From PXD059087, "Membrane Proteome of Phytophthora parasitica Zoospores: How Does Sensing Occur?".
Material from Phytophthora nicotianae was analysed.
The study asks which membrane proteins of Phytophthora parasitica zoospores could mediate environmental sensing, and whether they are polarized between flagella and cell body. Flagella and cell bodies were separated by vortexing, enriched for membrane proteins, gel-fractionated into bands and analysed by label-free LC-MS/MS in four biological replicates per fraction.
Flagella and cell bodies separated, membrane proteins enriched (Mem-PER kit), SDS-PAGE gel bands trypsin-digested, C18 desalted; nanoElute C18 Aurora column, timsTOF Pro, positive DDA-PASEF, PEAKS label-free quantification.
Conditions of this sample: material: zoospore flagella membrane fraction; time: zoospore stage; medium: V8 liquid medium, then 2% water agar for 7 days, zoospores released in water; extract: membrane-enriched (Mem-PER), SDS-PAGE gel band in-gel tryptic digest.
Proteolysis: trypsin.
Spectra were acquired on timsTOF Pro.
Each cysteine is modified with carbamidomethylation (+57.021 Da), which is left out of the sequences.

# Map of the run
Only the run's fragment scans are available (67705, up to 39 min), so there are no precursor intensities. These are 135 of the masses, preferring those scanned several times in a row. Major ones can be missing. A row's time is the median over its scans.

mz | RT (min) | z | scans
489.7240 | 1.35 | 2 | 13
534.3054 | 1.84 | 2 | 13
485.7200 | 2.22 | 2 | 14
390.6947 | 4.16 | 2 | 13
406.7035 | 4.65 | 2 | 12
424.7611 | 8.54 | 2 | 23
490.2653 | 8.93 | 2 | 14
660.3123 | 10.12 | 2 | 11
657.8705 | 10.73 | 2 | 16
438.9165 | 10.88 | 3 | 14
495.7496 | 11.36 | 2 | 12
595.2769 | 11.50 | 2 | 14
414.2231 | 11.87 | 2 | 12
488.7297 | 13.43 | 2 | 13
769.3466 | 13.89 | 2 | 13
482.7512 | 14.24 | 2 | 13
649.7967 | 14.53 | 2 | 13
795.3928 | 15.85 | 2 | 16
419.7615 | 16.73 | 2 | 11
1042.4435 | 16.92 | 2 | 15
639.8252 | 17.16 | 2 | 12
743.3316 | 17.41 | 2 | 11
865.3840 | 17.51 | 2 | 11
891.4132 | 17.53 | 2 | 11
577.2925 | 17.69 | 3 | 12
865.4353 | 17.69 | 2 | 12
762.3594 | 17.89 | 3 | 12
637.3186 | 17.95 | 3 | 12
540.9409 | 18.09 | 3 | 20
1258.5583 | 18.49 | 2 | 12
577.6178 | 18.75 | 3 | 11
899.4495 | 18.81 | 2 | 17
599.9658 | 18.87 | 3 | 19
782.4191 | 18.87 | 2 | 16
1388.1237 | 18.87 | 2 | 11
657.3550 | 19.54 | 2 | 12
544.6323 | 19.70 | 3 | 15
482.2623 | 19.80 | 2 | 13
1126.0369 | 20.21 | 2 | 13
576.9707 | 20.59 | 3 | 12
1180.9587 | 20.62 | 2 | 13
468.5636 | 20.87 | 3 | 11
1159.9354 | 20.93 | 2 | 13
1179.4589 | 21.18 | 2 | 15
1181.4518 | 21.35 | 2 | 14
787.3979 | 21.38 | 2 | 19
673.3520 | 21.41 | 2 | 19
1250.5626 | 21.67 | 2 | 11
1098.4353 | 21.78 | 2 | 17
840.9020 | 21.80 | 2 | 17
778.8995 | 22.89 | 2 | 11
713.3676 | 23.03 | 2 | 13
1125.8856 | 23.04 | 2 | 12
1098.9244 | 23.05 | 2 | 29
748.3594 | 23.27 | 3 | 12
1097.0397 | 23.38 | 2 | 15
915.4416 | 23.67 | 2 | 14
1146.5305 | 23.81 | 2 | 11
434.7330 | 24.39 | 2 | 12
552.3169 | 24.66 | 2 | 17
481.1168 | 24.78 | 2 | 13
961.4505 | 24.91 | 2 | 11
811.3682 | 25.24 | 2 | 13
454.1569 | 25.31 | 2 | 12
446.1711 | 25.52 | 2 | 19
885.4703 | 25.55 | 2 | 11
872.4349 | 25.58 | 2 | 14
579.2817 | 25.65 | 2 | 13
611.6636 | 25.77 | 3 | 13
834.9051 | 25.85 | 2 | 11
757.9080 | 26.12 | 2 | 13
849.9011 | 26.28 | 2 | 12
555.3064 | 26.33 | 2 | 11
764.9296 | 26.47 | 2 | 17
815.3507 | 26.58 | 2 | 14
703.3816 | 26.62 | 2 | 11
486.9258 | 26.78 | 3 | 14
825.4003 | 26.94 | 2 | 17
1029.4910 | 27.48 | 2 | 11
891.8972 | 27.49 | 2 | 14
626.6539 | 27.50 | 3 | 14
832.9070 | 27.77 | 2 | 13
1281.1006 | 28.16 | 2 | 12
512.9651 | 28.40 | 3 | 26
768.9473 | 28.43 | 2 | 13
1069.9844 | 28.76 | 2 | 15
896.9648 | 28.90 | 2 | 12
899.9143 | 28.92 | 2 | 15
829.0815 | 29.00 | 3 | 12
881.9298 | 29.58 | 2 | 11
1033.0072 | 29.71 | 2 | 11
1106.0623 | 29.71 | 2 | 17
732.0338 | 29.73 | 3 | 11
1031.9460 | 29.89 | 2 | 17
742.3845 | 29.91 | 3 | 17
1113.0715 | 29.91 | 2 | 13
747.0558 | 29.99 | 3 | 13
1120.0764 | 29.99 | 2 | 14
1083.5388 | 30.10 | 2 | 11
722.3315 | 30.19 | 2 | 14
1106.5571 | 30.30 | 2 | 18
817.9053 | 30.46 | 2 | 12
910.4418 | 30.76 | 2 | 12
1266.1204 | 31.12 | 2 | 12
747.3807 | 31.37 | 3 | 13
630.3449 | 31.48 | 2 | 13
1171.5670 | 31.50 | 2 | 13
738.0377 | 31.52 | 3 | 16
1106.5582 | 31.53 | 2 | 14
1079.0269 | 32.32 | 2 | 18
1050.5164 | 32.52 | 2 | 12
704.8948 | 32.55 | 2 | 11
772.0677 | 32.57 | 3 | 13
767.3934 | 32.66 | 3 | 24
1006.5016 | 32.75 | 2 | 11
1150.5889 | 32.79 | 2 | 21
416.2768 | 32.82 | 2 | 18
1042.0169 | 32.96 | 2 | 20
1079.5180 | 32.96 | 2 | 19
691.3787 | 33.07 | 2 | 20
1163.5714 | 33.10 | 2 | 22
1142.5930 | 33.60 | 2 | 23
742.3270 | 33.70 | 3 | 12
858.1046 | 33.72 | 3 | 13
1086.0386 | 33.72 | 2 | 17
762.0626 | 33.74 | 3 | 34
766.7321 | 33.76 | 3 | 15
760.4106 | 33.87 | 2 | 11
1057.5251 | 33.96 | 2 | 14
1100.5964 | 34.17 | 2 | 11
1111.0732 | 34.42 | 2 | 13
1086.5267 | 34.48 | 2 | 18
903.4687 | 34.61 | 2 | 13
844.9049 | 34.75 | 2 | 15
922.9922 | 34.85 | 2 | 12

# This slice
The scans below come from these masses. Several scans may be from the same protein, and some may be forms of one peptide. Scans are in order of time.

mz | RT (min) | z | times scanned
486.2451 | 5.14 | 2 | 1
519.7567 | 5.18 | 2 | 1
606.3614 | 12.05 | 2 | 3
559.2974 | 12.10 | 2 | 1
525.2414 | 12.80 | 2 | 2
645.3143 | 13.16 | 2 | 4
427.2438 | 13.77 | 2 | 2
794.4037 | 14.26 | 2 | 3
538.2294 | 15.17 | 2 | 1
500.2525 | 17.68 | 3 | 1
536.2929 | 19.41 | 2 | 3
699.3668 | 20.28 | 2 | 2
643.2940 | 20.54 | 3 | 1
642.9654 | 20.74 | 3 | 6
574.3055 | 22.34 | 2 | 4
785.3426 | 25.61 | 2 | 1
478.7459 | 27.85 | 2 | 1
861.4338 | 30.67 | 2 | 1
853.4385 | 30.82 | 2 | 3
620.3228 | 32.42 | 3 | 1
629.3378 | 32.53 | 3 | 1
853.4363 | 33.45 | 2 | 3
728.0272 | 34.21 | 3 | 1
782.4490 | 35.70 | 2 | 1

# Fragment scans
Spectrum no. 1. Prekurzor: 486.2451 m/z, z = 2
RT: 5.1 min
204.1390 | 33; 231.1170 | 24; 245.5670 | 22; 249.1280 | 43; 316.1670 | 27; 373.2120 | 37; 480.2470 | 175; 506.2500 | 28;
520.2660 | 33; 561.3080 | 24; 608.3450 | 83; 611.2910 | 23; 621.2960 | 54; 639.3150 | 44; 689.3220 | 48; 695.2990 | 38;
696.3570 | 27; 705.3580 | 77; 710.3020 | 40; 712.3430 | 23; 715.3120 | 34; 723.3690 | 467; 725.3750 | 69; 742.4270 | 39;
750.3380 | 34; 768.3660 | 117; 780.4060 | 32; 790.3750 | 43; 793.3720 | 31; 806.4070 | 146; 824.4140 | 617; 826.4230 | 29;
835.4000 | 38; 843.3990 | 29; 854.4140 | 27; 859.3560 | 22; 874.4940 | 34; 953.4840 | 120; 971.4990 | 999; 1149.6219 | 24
Hits:
1. FTDKFEGK (very strong)
From: Vacuolar proton pump subunit B (L914_09326, W2GS66)
Fragment ions:
ion	m/z
b2-H2O	231.1170
b2	249.1280
y4	480.2470
y5	608.3450
b5-H2O	621.2960
b5	639.3150
y6-H2O	705.3580
y6	723.3690
b6-H2O	750.3380
b6	768.3660
y7-H2O	806.4070
y7	824.4140

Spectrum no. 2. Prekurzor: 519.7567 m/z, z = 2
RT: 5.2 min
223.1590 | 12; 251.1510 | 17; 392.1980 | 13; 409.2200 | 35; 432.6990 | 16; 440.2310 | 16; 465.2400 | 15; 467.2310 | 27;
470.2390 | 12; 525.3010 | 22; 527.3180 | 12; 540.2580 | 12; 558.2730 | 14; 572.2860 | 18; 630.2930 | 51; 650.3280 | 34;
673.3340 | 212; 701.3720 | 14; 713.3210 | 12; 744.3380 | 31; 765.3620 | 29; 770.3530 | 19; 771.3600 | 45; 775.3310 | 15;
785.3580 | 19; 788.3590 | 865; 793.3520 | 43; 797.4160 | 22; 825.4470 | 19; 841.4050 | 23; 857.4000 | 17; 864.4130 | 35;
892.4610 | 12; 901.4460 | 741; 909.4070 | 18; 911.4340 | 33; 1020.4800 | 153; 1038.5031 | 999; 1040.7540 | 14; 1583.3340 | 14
Hits:
1. HLDTYYAR (very strong)
From: Vacuolar proton pump subunit B (L914_09326, W2GS66)
Fragment ions:
ion	m/z
a2	223.1590
b2	251.1510
y3-NH3	392.1980
y3	409.2200
b7++	432.6990
b4	467.2310
y4	572.2860
b5	630.2930
y5	673.3340
a6	765.3620
y6-H2O	770.3530
y6	788.3590
b6	793.3520
y7	901.4460
precursor	1038.5031

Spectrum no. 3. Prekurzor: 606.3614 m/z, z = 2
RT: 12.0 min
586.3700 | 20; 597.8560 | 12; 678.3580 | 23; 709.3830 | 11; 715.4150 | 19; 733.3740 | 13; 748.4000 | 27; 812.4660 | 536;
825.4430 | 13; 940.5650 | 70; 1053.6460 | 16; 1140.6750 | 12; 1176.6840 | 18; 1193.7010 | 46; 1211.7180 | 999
Hits:
1. ASLKPEAQVIR (very strong)
From: Plasma membrane ATPase (L917_03769, W2LPP5)
Fragment ions:
ion	m/z
y5	586.3700
precursor-NH3++	597.8560
y6	715.4150
y7	812.4660
b8	825.4430
y8	940.5650
y9	1053.6460
y10	1140.6750
precursor	1211.7180

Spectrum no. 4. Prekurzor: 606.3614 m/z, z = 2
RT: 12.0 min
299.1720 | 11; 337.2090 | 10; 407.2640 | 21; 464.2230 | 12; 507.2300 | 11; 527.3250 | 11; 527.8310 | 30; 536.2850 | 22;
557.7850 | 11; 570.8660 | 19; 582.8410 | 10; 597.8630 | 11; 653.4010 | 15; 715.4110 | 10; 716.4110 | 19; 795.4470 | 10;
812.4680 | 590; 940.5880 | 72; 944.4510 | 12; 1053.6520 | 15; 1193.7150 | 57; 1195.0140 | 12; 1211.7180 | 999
Same precursor as scan 3 and at about the same time. Recurring here: that scan's y6, y7 and y9.
Hits:
1. ASLKPEAQVIR (strong)
From: Plasma membrane ATPase (L917_03769, W2LPP5)
Fragment ions:
ion	m/z
int. AQV	299.1720
y9++	527.3250
y6	715.4110
y7-NH3	795.4470
y7	812.4680
y9	1053.6520
precursor	1211.7180

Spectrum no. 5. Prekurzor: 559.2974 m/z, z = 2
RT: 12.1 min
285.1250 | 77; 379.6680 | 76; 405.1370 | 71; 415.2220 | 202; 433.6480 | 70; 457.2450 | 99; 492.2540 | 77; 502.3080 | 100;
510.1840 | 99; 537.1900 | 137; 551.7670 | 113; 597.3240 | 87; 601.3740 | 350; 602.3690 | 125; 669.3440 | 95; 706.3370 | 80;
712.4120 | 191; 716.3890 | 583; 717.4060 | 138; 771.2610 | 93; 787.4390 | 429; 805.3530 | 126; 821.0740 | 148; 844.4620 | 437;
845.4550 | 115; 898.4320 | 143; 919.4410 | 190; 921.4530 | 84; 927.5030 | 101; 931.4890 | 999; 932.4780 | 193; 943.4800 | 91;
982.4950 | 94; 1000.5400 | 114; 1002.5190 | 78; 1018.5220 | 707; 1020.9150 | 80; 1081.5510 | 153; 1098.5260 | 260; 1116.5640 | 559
Hits:
1. VSSGADVVVER (very strong)
From: Sorting nexin-2 (AM587_10012936, W2LJE6)
Fragment ions:
ion	m/z
y9-H2O++	457.2450
y4	502.3080
y5	601.3740
y6	716.3890
y7	787.4390
y8	844.4620
y9	931.4890
b10	943.4800
y10	1018.5220

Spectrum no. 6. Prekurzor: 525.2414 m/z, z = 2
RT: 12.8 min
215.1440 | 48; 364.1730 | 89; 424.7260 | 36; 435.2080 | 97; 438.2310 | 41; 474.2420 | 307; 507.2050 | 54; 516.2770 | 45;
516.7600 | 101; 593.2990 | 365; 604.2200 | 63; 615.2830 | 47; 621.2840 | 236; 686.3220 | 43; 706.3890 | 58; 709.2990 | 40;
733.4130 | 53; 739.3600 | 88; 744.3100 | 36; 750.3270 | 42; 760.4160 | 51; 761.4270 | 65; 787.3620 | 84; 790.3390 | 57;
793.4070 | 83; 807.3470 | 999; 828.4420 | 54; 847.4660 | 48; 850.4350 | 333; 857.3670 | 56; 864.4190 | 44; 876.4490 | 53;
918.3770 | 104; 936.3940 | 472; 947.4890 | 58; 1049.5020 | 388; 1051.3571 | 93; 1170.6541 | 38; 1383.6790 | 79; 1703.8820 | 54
Hits:
1. LEGEWACGK (very strong)
From: MORN repeat-containing protein 5 (AM587_10008902, W2N8X0)
Fragment ions:
ion	m/z
a2	215.1440
y3	364.1730
y4	435.2080
b5	615.2830
y5	621.2840
b6	686.3220
y6	750.3270
y7-NH3	790.3390
y7	807.3470
y8-H2O	918.3770
y8	936.3940

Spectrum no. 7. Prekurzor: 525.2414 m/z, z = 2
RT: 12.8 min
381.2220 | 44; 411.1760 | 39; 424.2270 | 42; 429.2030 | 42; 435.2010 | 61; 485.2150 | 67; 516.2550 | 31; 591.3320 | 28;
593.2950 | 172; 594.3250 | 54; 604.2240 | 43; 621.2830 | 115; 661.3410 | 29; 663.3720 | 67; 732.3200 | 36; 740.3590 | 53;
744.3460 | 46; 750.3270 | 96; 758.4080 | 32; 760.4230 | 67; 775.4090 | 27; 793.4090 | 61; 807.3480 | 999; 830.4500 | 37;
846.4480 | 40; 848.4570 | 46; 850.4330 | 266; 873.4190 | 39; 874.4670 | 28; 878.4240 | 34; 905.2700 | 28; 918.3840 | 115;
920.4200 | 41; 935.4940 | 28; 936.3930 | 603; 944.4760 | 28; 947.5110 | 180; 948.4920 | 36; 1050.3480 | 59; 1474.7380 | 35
The same precursor as scan 6 and at about the same time. The peaks in common include scan 6's y4, y5, y6, y7 and y8.
Hits:
1. LEGEWACGK (very strong)
From: MORN repeat-containing protein 5 (AM587_10008902, W2N8X0)
Fragment ions:
ion	m/z
b4	429.2030
y4	435.2010
y5	621.2830
y6-H2O	732.3200
y6	750.3270
y7	807.3480
y8-H2O	918.3840
y8	936.3930

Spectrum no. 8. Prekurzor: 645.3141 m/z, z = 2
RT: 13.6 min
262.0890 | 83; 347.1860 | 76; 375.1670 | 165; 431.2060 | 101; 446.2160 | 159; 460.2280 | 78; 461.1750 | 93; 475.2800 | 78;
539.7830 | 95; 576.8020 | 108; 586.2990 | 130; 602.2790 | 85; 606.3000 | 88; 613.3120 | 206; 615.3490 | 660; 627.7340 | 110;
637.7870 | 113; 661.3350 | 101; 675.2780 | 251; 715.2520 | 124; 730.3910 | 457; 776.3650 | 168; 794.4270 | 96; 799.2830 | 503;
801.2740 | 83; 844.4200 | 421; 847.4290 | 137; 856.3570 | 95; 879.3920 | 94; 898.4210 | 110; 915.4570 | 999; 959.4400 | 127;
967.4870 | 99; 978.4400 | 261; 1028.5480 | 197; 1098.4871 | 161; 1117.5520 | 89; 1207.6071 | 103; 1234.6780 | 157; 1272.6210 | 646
Hits:
1. M[+15.9949]NLANDPTIER (moderate)
From: Vacuolar proton pump subunit B (L914_09326, W2GS66), if the peptide is right
Fragment ions:
ion	m/z
b2	262.0890
b3	375.1670
precursor-CH4SO++	613.3120
y5	615.3490
b6	675.2780
y7	844.4200
b8-NH3	856.3570
y8-NH3	898.4210
y8	915.4570
y9	1028.5480
b10-NH3	1098.4871

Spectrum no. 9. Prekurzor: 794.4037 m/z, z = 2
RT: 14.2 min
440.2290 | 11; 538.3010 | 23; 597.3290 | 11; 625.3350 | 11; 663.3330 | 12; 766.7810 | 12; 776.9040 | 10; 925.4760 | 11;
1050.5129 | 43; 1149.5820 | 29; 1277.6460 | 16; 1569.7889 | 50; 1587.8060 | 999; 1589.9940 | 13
Hits:
1. PNVQVSSNVSSAGVDK (strong)
From: L-dopachrome isomerase (AM588_10005508, A0A0W8DGZ4)
Fragment ions:
ion	m/z
b5	538.3010
b6	625.3350
y7	663.3330
b9	925.4760
y11	1050.5129
y12	1149.5820
y13	1277.6460
precursor	1587.8060

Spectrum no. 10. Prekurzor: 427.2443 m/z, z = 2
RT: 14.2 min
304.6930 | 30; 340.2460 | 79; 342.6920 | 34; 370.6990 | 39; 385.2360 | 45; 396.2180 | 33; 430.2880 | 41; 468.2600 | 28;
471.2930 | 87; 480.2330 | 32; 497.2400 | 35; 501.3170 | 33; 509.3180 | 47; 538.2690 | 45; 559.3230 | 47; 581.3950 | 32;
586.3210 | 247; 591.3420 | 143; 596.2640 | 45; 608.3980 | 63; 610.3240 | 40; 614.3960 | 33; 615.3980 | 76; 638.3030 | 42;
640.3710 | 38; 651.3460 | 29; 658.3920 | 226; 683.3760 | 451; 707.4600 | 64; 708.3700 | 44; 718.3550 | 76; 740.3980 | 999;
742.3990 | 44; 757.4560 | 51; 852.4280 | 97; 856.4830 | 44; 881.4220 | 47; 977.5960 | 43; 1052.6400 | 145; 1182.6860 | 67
Hits:
1. IGPDLNPK (very strong)
From: L-dopachrome isomerase (AM588_10005508, A0A0W8DGZ4)
Fragment ions:
ion	m/z
y7++	370.6990
y4	471.2930
y5	586.3210
b6	610.3240
y6	683.3760
y7	740.3980

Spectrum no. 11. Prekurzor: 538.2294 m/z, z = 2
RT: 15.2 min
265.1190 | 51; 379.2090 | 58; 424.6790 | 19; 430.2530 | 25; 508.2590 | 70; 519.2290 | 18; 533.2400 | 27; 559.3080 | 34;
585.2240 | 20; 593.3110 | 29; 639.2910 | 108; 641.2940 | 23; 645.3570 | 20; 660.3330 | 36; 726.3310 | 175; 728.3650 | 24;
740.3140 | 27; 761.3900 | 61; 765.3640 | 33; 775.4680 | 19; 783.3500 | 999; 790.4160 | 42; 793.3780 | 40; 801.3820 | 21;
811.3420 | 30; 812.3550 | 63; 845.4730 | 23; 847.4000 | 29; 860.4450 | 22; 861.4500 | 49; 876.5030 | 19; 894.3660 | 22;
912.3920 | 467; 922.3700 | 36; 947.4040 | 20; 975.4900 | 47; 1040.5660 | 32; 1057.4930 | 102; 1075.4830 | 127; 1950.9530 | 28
Hits:
1. YEGSMEFGR (very strong)
From: MORN repeat-containing protein 5 (AM587_10008902, W2N8X0)
Fragment ions:
ion	m/z
a2	265.1190
y3	379.2090
y4	508.2590
y5	639.2910
y6	726.3310
y7	783.3500
y8-H2O	894.3660
y8	912.3920

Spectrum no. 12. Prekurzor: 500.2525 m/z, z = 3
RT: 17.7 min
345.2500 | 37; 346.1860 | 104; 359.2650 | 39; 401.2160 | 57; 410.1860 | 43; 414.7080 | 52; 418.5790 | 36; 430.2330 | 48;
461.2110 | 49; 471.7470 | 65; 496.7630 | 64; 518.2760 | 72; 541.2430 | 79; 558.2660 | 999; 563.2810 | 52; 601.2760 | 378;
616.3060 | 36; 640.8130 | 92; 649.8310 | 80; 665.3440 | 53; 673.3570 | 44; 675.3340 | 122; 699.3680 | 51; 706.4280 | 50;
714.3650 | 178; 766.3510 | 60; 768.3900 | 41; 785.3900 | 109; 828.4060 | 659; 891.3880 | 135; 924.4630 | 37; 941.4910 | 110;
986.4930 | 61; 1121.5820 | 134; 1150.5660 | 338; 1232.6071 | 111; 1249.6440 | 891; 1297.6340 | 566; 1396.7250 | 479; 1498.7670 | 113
Hits:
1. YHGSGVLNLPDGNR (strong)
From: MORN repeat-containing protein 5 (AM587_10008902, W2N8X0)
Fragment ions:
ion	m/z
y3	346.1860
b8++	414.7080
y4	461.2110
y5-NH3	541.2430
y5	558.2660
b6	601.2760
b7	714.3650
y7	785.3900
b8	828.4060
b9-NH3	924.4630
b9	941.4910

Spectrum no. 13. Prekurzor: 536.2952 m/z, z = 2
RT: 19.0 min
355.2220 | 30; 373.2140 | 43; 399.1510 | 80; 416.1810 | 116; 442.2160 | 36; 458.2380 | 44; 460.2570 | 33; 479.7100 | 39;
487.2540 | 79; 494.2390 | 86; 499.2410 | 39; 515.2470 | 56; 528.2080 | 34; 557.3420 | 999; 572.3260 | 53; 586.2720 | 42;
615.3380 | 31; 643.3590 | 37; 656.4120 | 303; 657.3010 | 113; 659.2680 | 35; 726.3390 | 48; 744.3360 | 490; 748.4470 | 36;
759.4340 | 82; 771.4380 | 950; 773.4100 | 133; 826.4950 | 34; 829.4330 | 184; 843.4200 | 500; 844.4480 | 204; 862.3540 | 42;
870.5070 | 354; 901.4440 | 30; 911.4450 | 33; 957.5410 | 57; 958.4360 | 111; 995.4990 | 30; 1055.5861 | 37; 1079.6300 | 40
Hits:
1. SNVDVPTALR (strong)
From: L-dopachrome isomerase (AM588_10005508, A0A0W8DGZ4)
Fragment ions:
ion	m/z
b4-NH3	399.1510
b4	416.1810
a5	487.2540
b5	515.2470
y5	557.3420
y6	656.4120
y7	771.4380
y8	870.5070

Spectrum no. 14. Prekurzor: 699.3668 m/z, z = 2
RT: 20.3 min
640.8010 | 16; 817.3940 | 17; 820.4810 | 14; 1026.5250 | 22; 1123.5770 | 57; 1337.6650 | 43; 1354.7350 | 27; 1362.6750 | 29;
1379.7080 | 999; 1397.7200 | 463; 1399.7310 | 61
Hits: no peptide assigned

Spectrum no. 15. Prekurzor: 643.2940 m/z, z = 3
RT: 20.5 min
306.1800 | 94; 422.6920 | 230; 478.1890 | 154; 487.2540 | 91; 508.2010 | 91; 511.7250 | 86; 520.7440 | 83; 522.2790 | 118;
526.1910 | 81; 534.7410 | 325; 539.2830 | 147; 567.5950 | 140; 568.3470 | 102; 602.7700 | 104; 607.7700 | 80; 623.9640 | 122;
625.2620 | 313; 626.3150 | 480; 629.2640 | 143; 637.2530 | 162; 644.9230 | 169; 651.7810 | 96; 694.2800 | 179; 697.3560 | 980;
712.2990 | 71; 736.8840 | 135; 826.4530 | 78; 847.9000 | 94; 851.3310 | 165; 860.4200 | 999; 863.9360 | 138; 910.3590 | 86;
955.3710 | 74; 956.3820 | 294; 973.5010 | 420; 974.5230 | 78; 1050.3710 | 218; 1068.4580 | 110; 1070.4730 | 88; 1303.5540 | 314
Hits:
1. DDHSAVSNQ[+0.9840]LYASYATGK (weak)
2. DDHSAVSN[+0.9840]QLYASYATGK (weak)
From: Vacuolar proton pump subunit B (L914_09326, W2GS66)
Fragment ions (first sequence):
ion	m/z
b9++	478.1890
y9++	487.2540
b5	526.1910
b10++	534.7410
y5	539.2830
b6	625.2620
y6	626.3150
b12++	651.7810
b7-H2O	694.2800
y7	697.3560
b7	712.2990
y8	860.4200
b9	955.3710
y9	973.5010
b10	1068.4580

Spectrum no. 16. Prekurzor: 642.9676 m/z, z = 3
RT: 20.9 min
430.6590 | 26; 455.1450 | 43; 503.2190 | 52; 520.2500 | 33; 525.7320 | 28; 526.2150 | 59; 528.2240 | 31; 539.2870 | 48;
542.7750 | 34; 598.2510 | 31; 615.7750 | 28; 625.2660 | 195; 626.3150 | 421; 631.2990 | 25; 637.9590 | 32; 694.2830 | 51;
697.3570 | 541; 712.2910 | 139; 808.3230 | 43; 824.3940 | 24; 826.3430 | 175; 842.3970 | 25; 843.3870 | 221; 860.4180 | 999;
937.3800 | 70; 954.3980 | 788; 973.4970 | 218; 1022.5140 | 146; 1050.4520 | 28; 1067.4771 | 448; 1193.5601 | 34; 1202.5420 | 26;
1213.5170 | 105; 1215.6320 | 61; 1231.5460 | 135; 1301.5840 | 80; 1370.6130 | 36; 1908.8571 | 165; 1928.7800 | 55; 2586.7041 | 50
Hits:
1. DDHSAVSNQLYASYATGK (very strong)
From: Vacuolar proton pump subunit B (L914_09326, W2GS66)
Fragment ions:
ion	m/z
b4	455.1450
b10-NH3++	525.7320
y5	539.2870
y10-NH3++	542.7750
b11++	615.7750
b6	625.2660
y6	626.3150
b7-H2O	694.2830
y7	697.3570
b7	712.2910
b8-H2O	808.3230
b8	826.3430
y8-H2O	842.3970
y8-NH3	843.3870
y8	860.4180
b9-NH3	937.3800
b9	954.3980
y9	973.4970
b10-NH3	1050.4520
b10	1067.4771
b11-NH3	1213.5170
b12	1301.5840
b13-H2O	1370.6130

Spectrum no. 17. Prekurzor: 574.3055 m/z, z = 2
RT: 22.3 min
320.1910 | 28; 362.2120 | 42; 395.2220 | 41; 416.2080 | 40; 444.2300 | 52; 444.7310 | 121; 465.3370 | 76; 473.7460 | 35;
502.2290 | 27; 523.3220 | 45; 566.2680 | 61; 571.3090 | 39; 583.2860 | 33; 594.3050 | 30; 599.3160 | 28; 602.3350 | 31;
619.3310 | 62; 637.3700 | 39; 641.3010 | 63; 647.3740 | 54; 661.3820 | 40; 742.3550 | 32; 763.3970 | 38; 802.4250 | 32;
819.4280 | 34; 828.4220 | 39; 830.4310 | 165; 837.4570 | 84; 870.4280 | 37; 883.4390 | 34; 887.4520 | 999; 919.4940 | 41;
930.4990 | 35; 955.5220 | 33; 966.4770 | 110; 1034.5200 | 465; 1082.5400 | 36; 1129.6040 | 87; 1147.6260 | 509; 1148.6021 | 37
Hits:
1. IFGPNELETK (strong)
From: Plasma membrane ATPase (L917_03769, W2LPP5)
Fragment ions:
ion	m/z
y8++	444.2300
y5	619.3310
b6-NH3	641.3010
y7	830.4310
y8-NH3	870.4280
y8	887.4520
y9	1034.5200

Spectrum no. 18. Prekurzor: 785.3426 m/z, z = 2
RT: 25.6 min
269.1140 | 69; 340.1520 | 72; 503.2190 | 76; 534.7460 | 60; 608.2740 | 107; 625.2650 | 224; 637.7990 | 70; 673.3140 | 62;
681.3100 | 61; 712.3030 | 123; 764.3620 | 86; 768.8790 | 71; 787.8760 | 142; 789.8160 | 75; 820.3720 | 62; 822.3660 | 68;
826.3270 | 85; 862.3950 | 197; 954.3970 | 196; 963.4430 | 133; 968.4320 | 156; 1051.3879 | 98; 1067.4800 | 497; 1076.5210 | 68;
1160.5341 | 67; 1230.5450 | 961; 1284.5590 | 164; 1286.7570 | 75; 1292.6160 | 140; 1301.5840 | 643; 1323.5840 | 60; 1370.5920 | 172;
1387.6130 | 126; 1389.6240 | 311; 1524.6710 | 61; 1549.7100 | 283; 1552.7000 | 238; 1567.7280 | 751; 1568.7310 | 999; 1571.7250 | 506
Against scan 16, the neutral mass is about 357.21 Da lighter. The peaks in common include scan 16's b6, b7, b8, b9, b10 and b12. Shifted by that mass: that scan's y7 to 340.1520 (y3 here), y8 to 503.2190 (y4 here).
Hits:
1. DDHSAVSNQLYASY (very strong)
From: Vacuolar proton pump subunit B (L914_09326, W2GS66)
Fragment ions:
ion	m/z
y2	269.1140
y3	340.1520
y4	503.2190
b6	625.2650
b7	712.3030
b8	826.3270
b9	954.3970
b10	1067.4800
b11	1230.5450
b12-NH3	1284.5590
b12	1301.5840
b13-H2O	1370.5920

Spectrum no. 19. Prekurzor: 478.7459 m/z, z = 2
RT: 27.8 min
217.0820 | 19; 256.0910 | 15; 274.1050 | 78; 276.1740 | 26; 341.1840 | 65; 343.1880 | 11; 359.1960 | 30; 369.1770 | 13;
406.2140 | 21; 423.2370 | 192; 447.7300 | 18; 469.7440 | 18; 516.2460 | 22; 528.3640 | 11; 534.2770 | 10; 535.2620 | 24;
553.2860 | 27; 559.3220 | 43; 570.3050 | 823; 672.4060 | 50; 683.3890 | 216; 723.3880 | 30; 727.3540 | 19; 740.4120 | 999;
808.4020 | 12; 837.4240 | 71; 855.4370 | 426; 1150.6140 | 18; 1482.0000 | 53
Hits:
1. TDGLFFTR (very strong)
From: Plasma membrane ATPase (L917_03769, W2LPP5)
Fragment ions:
ion	m/z
b2	217.0820
b3-H2O	256.0910
b3	274.1050
b4-H2O	369.1770
y3-NH3	406.2140
y3	423.2370
precursor-H2O++	469.7440
b5-H2O	516.2460
y4	570.3050
y5	683.3890
y6-NH3	723.3880
y6	740.4120
y7-H2O	837.4240
y7	855.4370

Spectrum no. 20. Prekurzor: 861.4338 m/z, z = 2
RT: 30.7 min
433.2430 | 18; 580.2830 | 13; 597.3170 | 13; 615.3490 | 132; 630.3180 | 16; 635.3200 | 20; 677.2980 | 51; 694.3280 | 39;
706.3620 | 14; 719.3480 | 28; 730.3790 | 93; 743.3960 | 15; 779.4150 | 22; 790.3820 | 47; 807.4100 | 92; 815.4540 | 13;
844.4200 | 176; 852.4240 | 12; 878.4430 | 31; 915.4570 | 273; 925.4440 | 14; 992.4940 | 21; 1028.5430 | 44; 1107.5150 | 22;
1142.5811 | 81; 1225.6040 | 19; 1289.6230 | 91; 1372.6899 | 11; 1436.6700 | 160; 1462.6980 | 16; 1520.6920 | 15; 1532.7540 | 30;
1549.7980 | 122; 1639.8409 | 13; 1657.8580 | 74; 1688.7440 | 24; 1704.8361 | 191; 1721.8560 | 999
Hits:
1. TALFM[+15.9949]NLANDPTIER (very strong)
From: Vacuolar proton pump subunit B (L914_09326, W2GS66)
Fragment ions:
ion	m/z
b4	433.2430
b5	580.2830
y5	615.3490
b6-NH3	677.2980
b6	694.3280
y6	730.3790
a7	779.4150
b7-NH3	790.3820
b7	807.4100
y7	844.4200
precursor-H2O++	852.4240
b8	878.4430
y8	915.4570
b9	992.4940
y9	1028.5430
b10	1107.5150
y10	1142.5811
y11	1289.6230
y12-CH4SO	1372.6899
y12	1436.6700
y13-NH3	1532.7540
y13	1549.7980
precursor	1721.8560

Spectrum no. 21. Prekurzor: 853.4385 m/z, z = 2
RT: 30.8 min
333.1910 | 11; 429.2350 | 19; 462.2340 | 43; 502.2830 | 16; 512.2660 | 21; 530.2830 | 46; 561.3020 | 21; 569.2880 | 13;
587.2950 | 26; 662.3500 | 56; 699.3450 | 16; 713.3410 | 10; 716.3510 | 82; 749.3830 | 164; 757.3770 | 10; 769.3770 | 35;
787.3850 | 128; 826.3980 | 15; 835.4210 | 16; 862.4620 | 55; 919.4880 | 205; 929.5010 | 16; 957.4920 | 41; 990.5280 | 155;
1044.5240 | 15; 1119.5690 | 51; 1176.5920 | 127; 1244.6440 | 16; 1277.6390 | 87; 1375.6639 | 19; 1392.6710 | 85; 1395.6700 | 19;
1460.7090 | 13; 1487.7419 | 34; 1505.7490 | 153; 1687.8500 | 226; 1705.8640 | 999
Hits:
1. SLLDTGEAGLSTVEASR (very strong)
From: Plasma membrane ATPase (L917_03769, W2LPP5)
Fragment ions:
ion	m/z
y3	333.1910
b4	429.2350
y4	462.2340
b5	530.2830
y5	561.3020
y6	662.3500
b7	716.3510
y7	749.3830
b8-H2O	769.3770
b8	787.3850
b9-H2O	826.3980
y8	862.4620
y9	919.4880
a10	929.5010
b10	957.4920
y10	990.5280
b11	1044.5240
y11	1119.5690
y12	1176.5920
b13	1244.6440
y13	1277.6390
y14	1392.6710
y15-H2O	1487.7419
y15	1505.7490
precursor	1705.8640

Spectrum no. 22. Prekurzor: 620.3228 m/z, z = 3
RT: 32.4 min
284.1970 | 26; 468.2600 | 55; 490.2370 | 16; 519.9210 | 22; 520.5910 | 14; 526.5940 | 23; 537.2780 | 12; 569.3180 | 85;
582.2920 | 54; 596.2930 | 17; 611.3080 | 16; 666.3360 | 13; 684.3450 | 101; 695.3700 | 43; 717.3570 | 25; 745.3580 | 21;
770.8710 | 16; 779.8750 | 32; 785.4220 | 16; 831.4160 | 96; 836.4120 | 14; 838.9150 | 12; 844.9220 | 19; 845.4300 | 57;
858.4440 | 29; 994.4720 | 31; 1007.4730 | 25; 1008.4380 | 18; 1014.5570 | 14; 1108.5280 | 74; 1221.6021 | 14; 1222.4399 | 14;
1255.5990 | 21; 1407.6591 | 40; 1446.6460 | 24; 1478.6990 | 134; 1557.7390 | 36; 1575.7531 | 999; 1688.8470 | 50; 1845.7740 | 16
Hits:
1. GILPAGELNYFDTGVHR (very strong)
From: MORN repeat-containing protein 5 (AM587_10008902, W2N8X0)
Fragment ions:
ion	m/z
b3	284.1970
y4	468.2600
y5	569.3180
int. PAGELN	582.2920
y10++	611.3080
y6-H2O	666.3360
y6	684.3450
y14-NH3++	779.8750
y7	831.4160
y15-NH3++	836.4120
y15++	844.9220
y8	994.4720
y9	1108.5280
y10	1221.6021
y12	1407.6591
y13	1478.6990
y14-H2O	1557.7390
y14	1575.7531
y15	1688.8470

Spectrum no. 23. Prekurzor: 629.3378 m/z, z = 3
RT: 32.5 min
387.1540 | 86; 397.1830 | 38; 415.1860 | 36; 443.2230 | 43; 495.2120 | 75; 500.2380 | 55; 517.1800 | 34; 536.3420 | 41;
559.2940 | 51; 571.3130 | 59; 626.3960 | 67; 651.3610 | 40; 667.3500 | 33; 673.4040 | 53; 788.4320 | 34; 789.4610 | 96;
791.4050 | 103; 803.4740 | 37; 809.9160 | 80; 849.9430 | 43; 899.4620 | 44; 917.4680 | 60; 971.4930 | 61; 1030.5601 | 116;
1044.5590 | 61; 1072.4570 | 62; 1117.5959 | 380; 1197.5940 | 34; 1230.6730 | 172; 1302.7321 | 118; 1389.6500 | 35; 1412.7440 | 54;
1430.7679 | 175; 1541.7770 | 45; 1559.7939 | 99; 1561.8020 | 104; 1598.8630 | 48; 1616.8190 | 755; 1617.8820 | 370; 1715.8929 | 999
Hits:
1. AVVGEEALSLEDHLYLK (very strong)
From: Vacuolar proton pump subunit B (L914_09326, W2GS66)
Fragment ions:
ion	m/z
int. GEEA	387.1540
int. VGEE	415.1860
y4	536.3420
y9++	559.2940
y11++	651.3610
y5	673.4040
y6	788.4320
y15-NH3++	849.9430
y7-H2O	899.4620
y7	917.4680
y8	1030.5601
y9	1117.5959
y10	1230.6730
y12-H2O	1412.7440
y12	1430.7679
y13-H2O	1541.7770
y13	1559.7939
y14	1616.8190
y15	1715.8929

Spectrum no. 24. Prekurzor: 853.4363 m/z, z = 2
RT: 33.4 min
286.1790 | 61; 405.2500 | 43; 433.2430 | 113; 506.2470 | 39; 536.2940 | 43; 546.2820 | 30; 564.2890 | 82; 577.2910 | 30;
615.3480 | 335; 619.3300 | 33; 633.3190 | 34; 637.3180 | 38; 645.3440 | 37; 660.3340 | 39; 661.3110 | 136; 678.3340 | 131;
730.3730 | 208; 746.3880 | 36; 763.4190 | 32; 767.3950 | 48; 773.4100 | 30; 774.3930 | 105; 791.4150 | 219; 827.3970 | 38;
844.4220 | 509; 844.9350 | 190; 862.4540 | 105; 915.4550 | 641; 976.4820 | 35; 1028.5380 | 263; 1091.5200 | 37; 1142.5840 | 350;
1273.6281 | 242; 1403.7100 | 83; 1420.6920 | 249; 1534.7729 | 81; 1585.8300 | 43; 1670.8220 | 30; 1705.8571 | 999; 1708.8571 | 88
Against scan 20, this peptide measures about 16.00 Da lighter. The peaks in common include scan 20's b4, y5, y6, y7, y8, y9 and y10. Moved by the same mass: scan 20's b5 to 564.2890, b6 to 678.3340, b7 to 791.4150, b8 to 862.4540, b9 to 976.4820.
Hits:
1. TALFMNLANDPTIER (very strong)
From: Vacuolar proton pump subunit B (L914_09326, W2GS66)
Fragment ions:
ion	m/z
b3	286.1790
a4	405.2500
b4	433.2430
int. LFMN	506.2470
a5	536.2940
b5-H2O	546.2820
b5	564.2890
y5	615.3480
y11++	637.3180
b6-NH3	661.3110
b6	678.3340
y6	730.3730
a7	763.4190
y13++	767.3950
b7-H2O	773.4100
b7-NH3	774.3930
b7	791.4150
y7-NH3	827.3970
y7	844.4220
precursor-NH3++	844.9350
b8	862.4540
y8	915.4550
b9	976.4820
y9	1028.5380
b10	1091.5200
y10	1142.5840
y11	1273.6281
y12	1420.6920
precursor	1705.8571

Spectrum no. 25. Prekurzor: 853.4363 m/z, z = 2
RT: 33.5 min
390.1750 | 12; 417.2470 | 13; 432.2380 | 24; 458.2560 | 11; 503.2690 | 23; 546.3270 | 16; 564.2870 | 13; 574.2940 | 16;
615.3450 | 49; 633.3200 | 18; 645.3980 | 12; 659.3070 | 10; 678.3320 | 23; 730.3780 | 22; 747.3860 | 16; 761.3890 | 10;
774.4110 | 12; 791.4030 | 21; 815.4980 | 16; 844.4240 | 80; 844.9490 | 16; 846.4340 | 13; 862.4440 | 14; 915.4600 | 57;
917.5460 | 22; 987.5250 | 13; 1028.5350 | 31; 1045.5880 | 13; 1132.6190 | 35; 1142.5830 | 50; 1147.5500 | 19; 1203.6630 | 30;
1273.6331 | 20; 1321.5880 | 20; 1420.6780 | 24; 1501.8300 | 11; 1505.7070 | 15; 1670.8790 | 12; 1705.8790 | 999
Same precursor as scan 24 and at about the same time. Shared peaks include scan 24's y5, y6, y7, y8, y9, y10, y11 and y12.
Hits:
1. TALFMNLANDPTIER (very strong)
From: Vacuolar proton pump subunit B (L914_09326, W2GS66)
Fragment ions:
ion	m/z
y3	417.2470
b5	564.2870
y5	615.3450
b6	678.3320
y6	730.3780
b7	791.4030
y7	844.4240
b8	862.4440
y8	915.4600
y9	1028.5350
y10	1142.5830
y11	1273.6331
y12	1420.6780
Apparently also in the isolation window: GFGQIASETGLVNLATK, 2+, precursor 853.47. Ions: y5 546.3270, y6 645.3980, y8 815.4980, y10 1045.5880, y11 1132.6190, y12 1203.6630, y15 1501.8300

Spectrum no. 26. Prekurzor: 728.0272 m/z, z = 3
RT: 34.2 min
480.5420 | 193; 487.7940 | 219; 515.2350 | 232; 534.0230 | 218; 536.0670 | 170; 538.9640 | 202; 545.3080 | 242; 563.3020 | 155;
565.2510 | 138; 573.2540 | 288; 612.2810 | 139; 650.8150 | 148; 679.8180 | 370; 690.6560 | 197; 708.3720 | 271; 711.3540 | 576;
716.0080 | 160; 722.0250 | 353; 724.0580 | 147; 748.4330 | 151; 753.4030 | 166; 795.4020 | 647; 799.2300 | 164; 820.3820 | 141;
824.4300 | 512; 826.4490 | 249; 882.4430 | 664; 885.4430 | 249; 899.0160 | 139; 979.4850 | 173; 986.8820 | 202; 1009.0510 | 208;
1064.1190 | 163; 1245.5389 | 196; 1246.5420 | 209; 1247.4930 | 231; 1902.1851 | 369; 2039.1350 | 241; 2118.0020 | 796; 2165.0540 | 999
Hits:
1. DM[+15.9949]HVLVILTDM[+15.9949]SSYADALR (very strong)
From: Vacuolar proton pump subunit B (L914_09326, W2GS66)
Fragment ions:
ion	m/z
y9++	515.2350
y5	545.3080
b5	612.2810
b11++	650.8150
y12++	679.8180
y6	708.3720
b6	711.3540
precursor-H2O+++	722.0250
y7	795.4020
b7	824.4300
y8	882.4430
y11	1245.5389
y11 13C	1246.5420

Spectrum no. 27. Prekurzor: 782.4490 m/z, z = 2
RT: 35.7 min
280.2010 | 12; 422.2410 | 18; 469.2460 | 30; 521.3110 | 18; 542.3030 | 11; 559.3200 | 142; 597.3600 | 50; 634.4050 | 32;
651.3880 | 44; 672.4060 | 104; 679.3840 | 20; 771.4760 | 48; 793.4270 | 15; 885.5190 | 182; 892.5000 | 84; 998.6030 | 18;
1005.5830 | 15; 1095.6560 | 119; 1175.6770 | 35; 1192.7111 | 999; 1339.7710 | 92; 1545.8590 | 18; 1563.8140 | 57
Hits:
1. [-17.0265]-QIFPPINVLPSLSR (very strong)
From: Vacuolar proton pump subunit B (L914_09326, W2GS66)
Fragment ions:
ion	m/z
int. PPIN	422.2410
b4	469.2460
int. PPINV	521.3110
y5	559.3200
a6	651.3880
y6	672.4060
b6	679.3840
y7	771.4760
b7	793.4270
y8	885.5190
b8	892.5000
y9	998.6030
b9	1005.5830
y10	1095.6560
y11-NH3	1175.6770
y11	1192.7111
y12	1339.7710

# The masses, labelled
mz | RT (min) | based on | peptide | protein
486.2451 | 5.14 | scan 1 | FTDKFEGK | Vacuolar proton pump subunit B (W2GS66)
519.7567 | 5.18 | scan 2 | HLDTYYAR | Vacuolar proton pump subunit B (W2GS66)
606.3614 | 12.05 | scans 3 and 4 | ASLKPEAQVIR | Plasma membrane ATPase (W2LPP5)
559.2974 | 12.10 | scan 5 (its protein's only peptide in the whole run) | VSSGADVVVER | Sorting nexin-2 (W2LJE6) (rests on one peptide)
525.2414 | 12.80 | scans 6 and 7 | LEGEWACGK | MORN repeat-containing protein 5 (W2N8X0)
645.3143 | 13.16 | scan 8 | M[+15.9949]NLANDPTIER (uncertain) | Vacuolar proton pump subunit B (W2GS66), if the peptide is right
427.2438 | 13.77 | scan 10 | IGPDLNPK | L-dopachrome isomerase (A0A0W8DGZ4)
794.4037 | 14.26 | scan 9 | PNVQVSSNVSSAGVDK | L-dopachrome isomerase (A0A0W8DGZ4)
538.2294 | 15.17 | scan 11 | YEGSMEFGR | MORN repeat-containing protein 5 (W2N8X0)
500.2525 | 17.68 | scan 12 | YHGSGVLNLPDGNR | MORN repeat-containing protein 5 (W2N8X0)
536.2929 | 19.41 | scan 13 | SNVDVPTALR | L-dopachrome isomerase (A0A0W8DGZ4)
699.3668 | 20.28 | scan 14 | unknown | -
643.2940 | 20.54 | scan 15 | DDHSAVSNQ[+0.9840]LYASYATGK (site uncertain) | Vacuolar proton pump subunit B (W2GS66)
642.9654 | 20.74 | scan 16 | DDHSAVSNQLYASYATGK | Vacuolar proton pump subunit B (W2GS66)
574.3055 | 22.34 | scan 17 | IFGPNELETK | Plasma membrane ATPase (W2LPP5)
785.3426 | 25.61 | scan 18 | DDHSAVSNQLYASY | Vacuolar proton pump subunit B (W2GS66)
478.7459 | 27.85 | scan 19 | TDGLFFTR | Plasma membrane ATPase (W2LPP5)
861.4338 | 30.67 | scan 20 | TALFM[+15.9949]NLANDPTIER | Vacuolar proton pump subunit B (W2GS66)
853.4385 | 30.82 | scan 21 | SLLDTGEAGLSTVEASR | Plasma membrane ATPase (W2LPP5)
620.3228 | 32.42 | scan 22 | GILPAGELNYFDTGVHR | MORN repeat-containing protein 5 (W2N8X0)
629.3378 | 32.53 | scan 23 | AVVGEEALSLEDHLYLK | Vacuolar proton pump subunit B (W2GS66)
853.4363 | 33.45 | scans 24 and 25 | TALFMNLANDPTIER | Vacuolar proton pump subunit B (W2GS66)
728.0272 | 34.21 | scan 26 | DM[+15.9949]HVLVILTDM[+15.9949]SSYADALR | Vacuolar proton pump subunit B (W2GS66)
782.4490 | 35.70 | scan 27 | [-17.0265]-QIFPPINVLPSLSR | Vacuolar proton pump subunit B (W2GS66)

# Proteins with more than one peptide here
- Scans 1, 2, 15, 16, 18, 20, 23, 24, 25, 26 and 27: 8 peptides of Vacuolar proton pump subunit B (L914_09326, W2GS66). These scans cover residues 236-250, 269-287, 366-379, 392-409, 416-440 and 478-485 of its 495 residues. Scan 8 may belong here too.
- Scans 3, 4, 17, 19 and 21: 4 peptides of Plasma membrane ATPase (L917_03769, W2LPP5). These scans cover residues 33-49, 53-62, 128-138 and 803-810 of its 965 residues.
- Scans 6, 7, 11, 12 and 22: 4 peptides of MORN repeat-containing protein 5 (AM587_10008902, W2N8X0). These scans cover residues 5-27, 50-58 and 96-112 of its 168 residues.
- Scans 9, 10 and 13: 3 peptides of L-dopachrome isomerase (AM588_10005508, A0A0W8DGZ4). These scans cover residues 2-17, 72-81 and 128-135 of its 175 residues.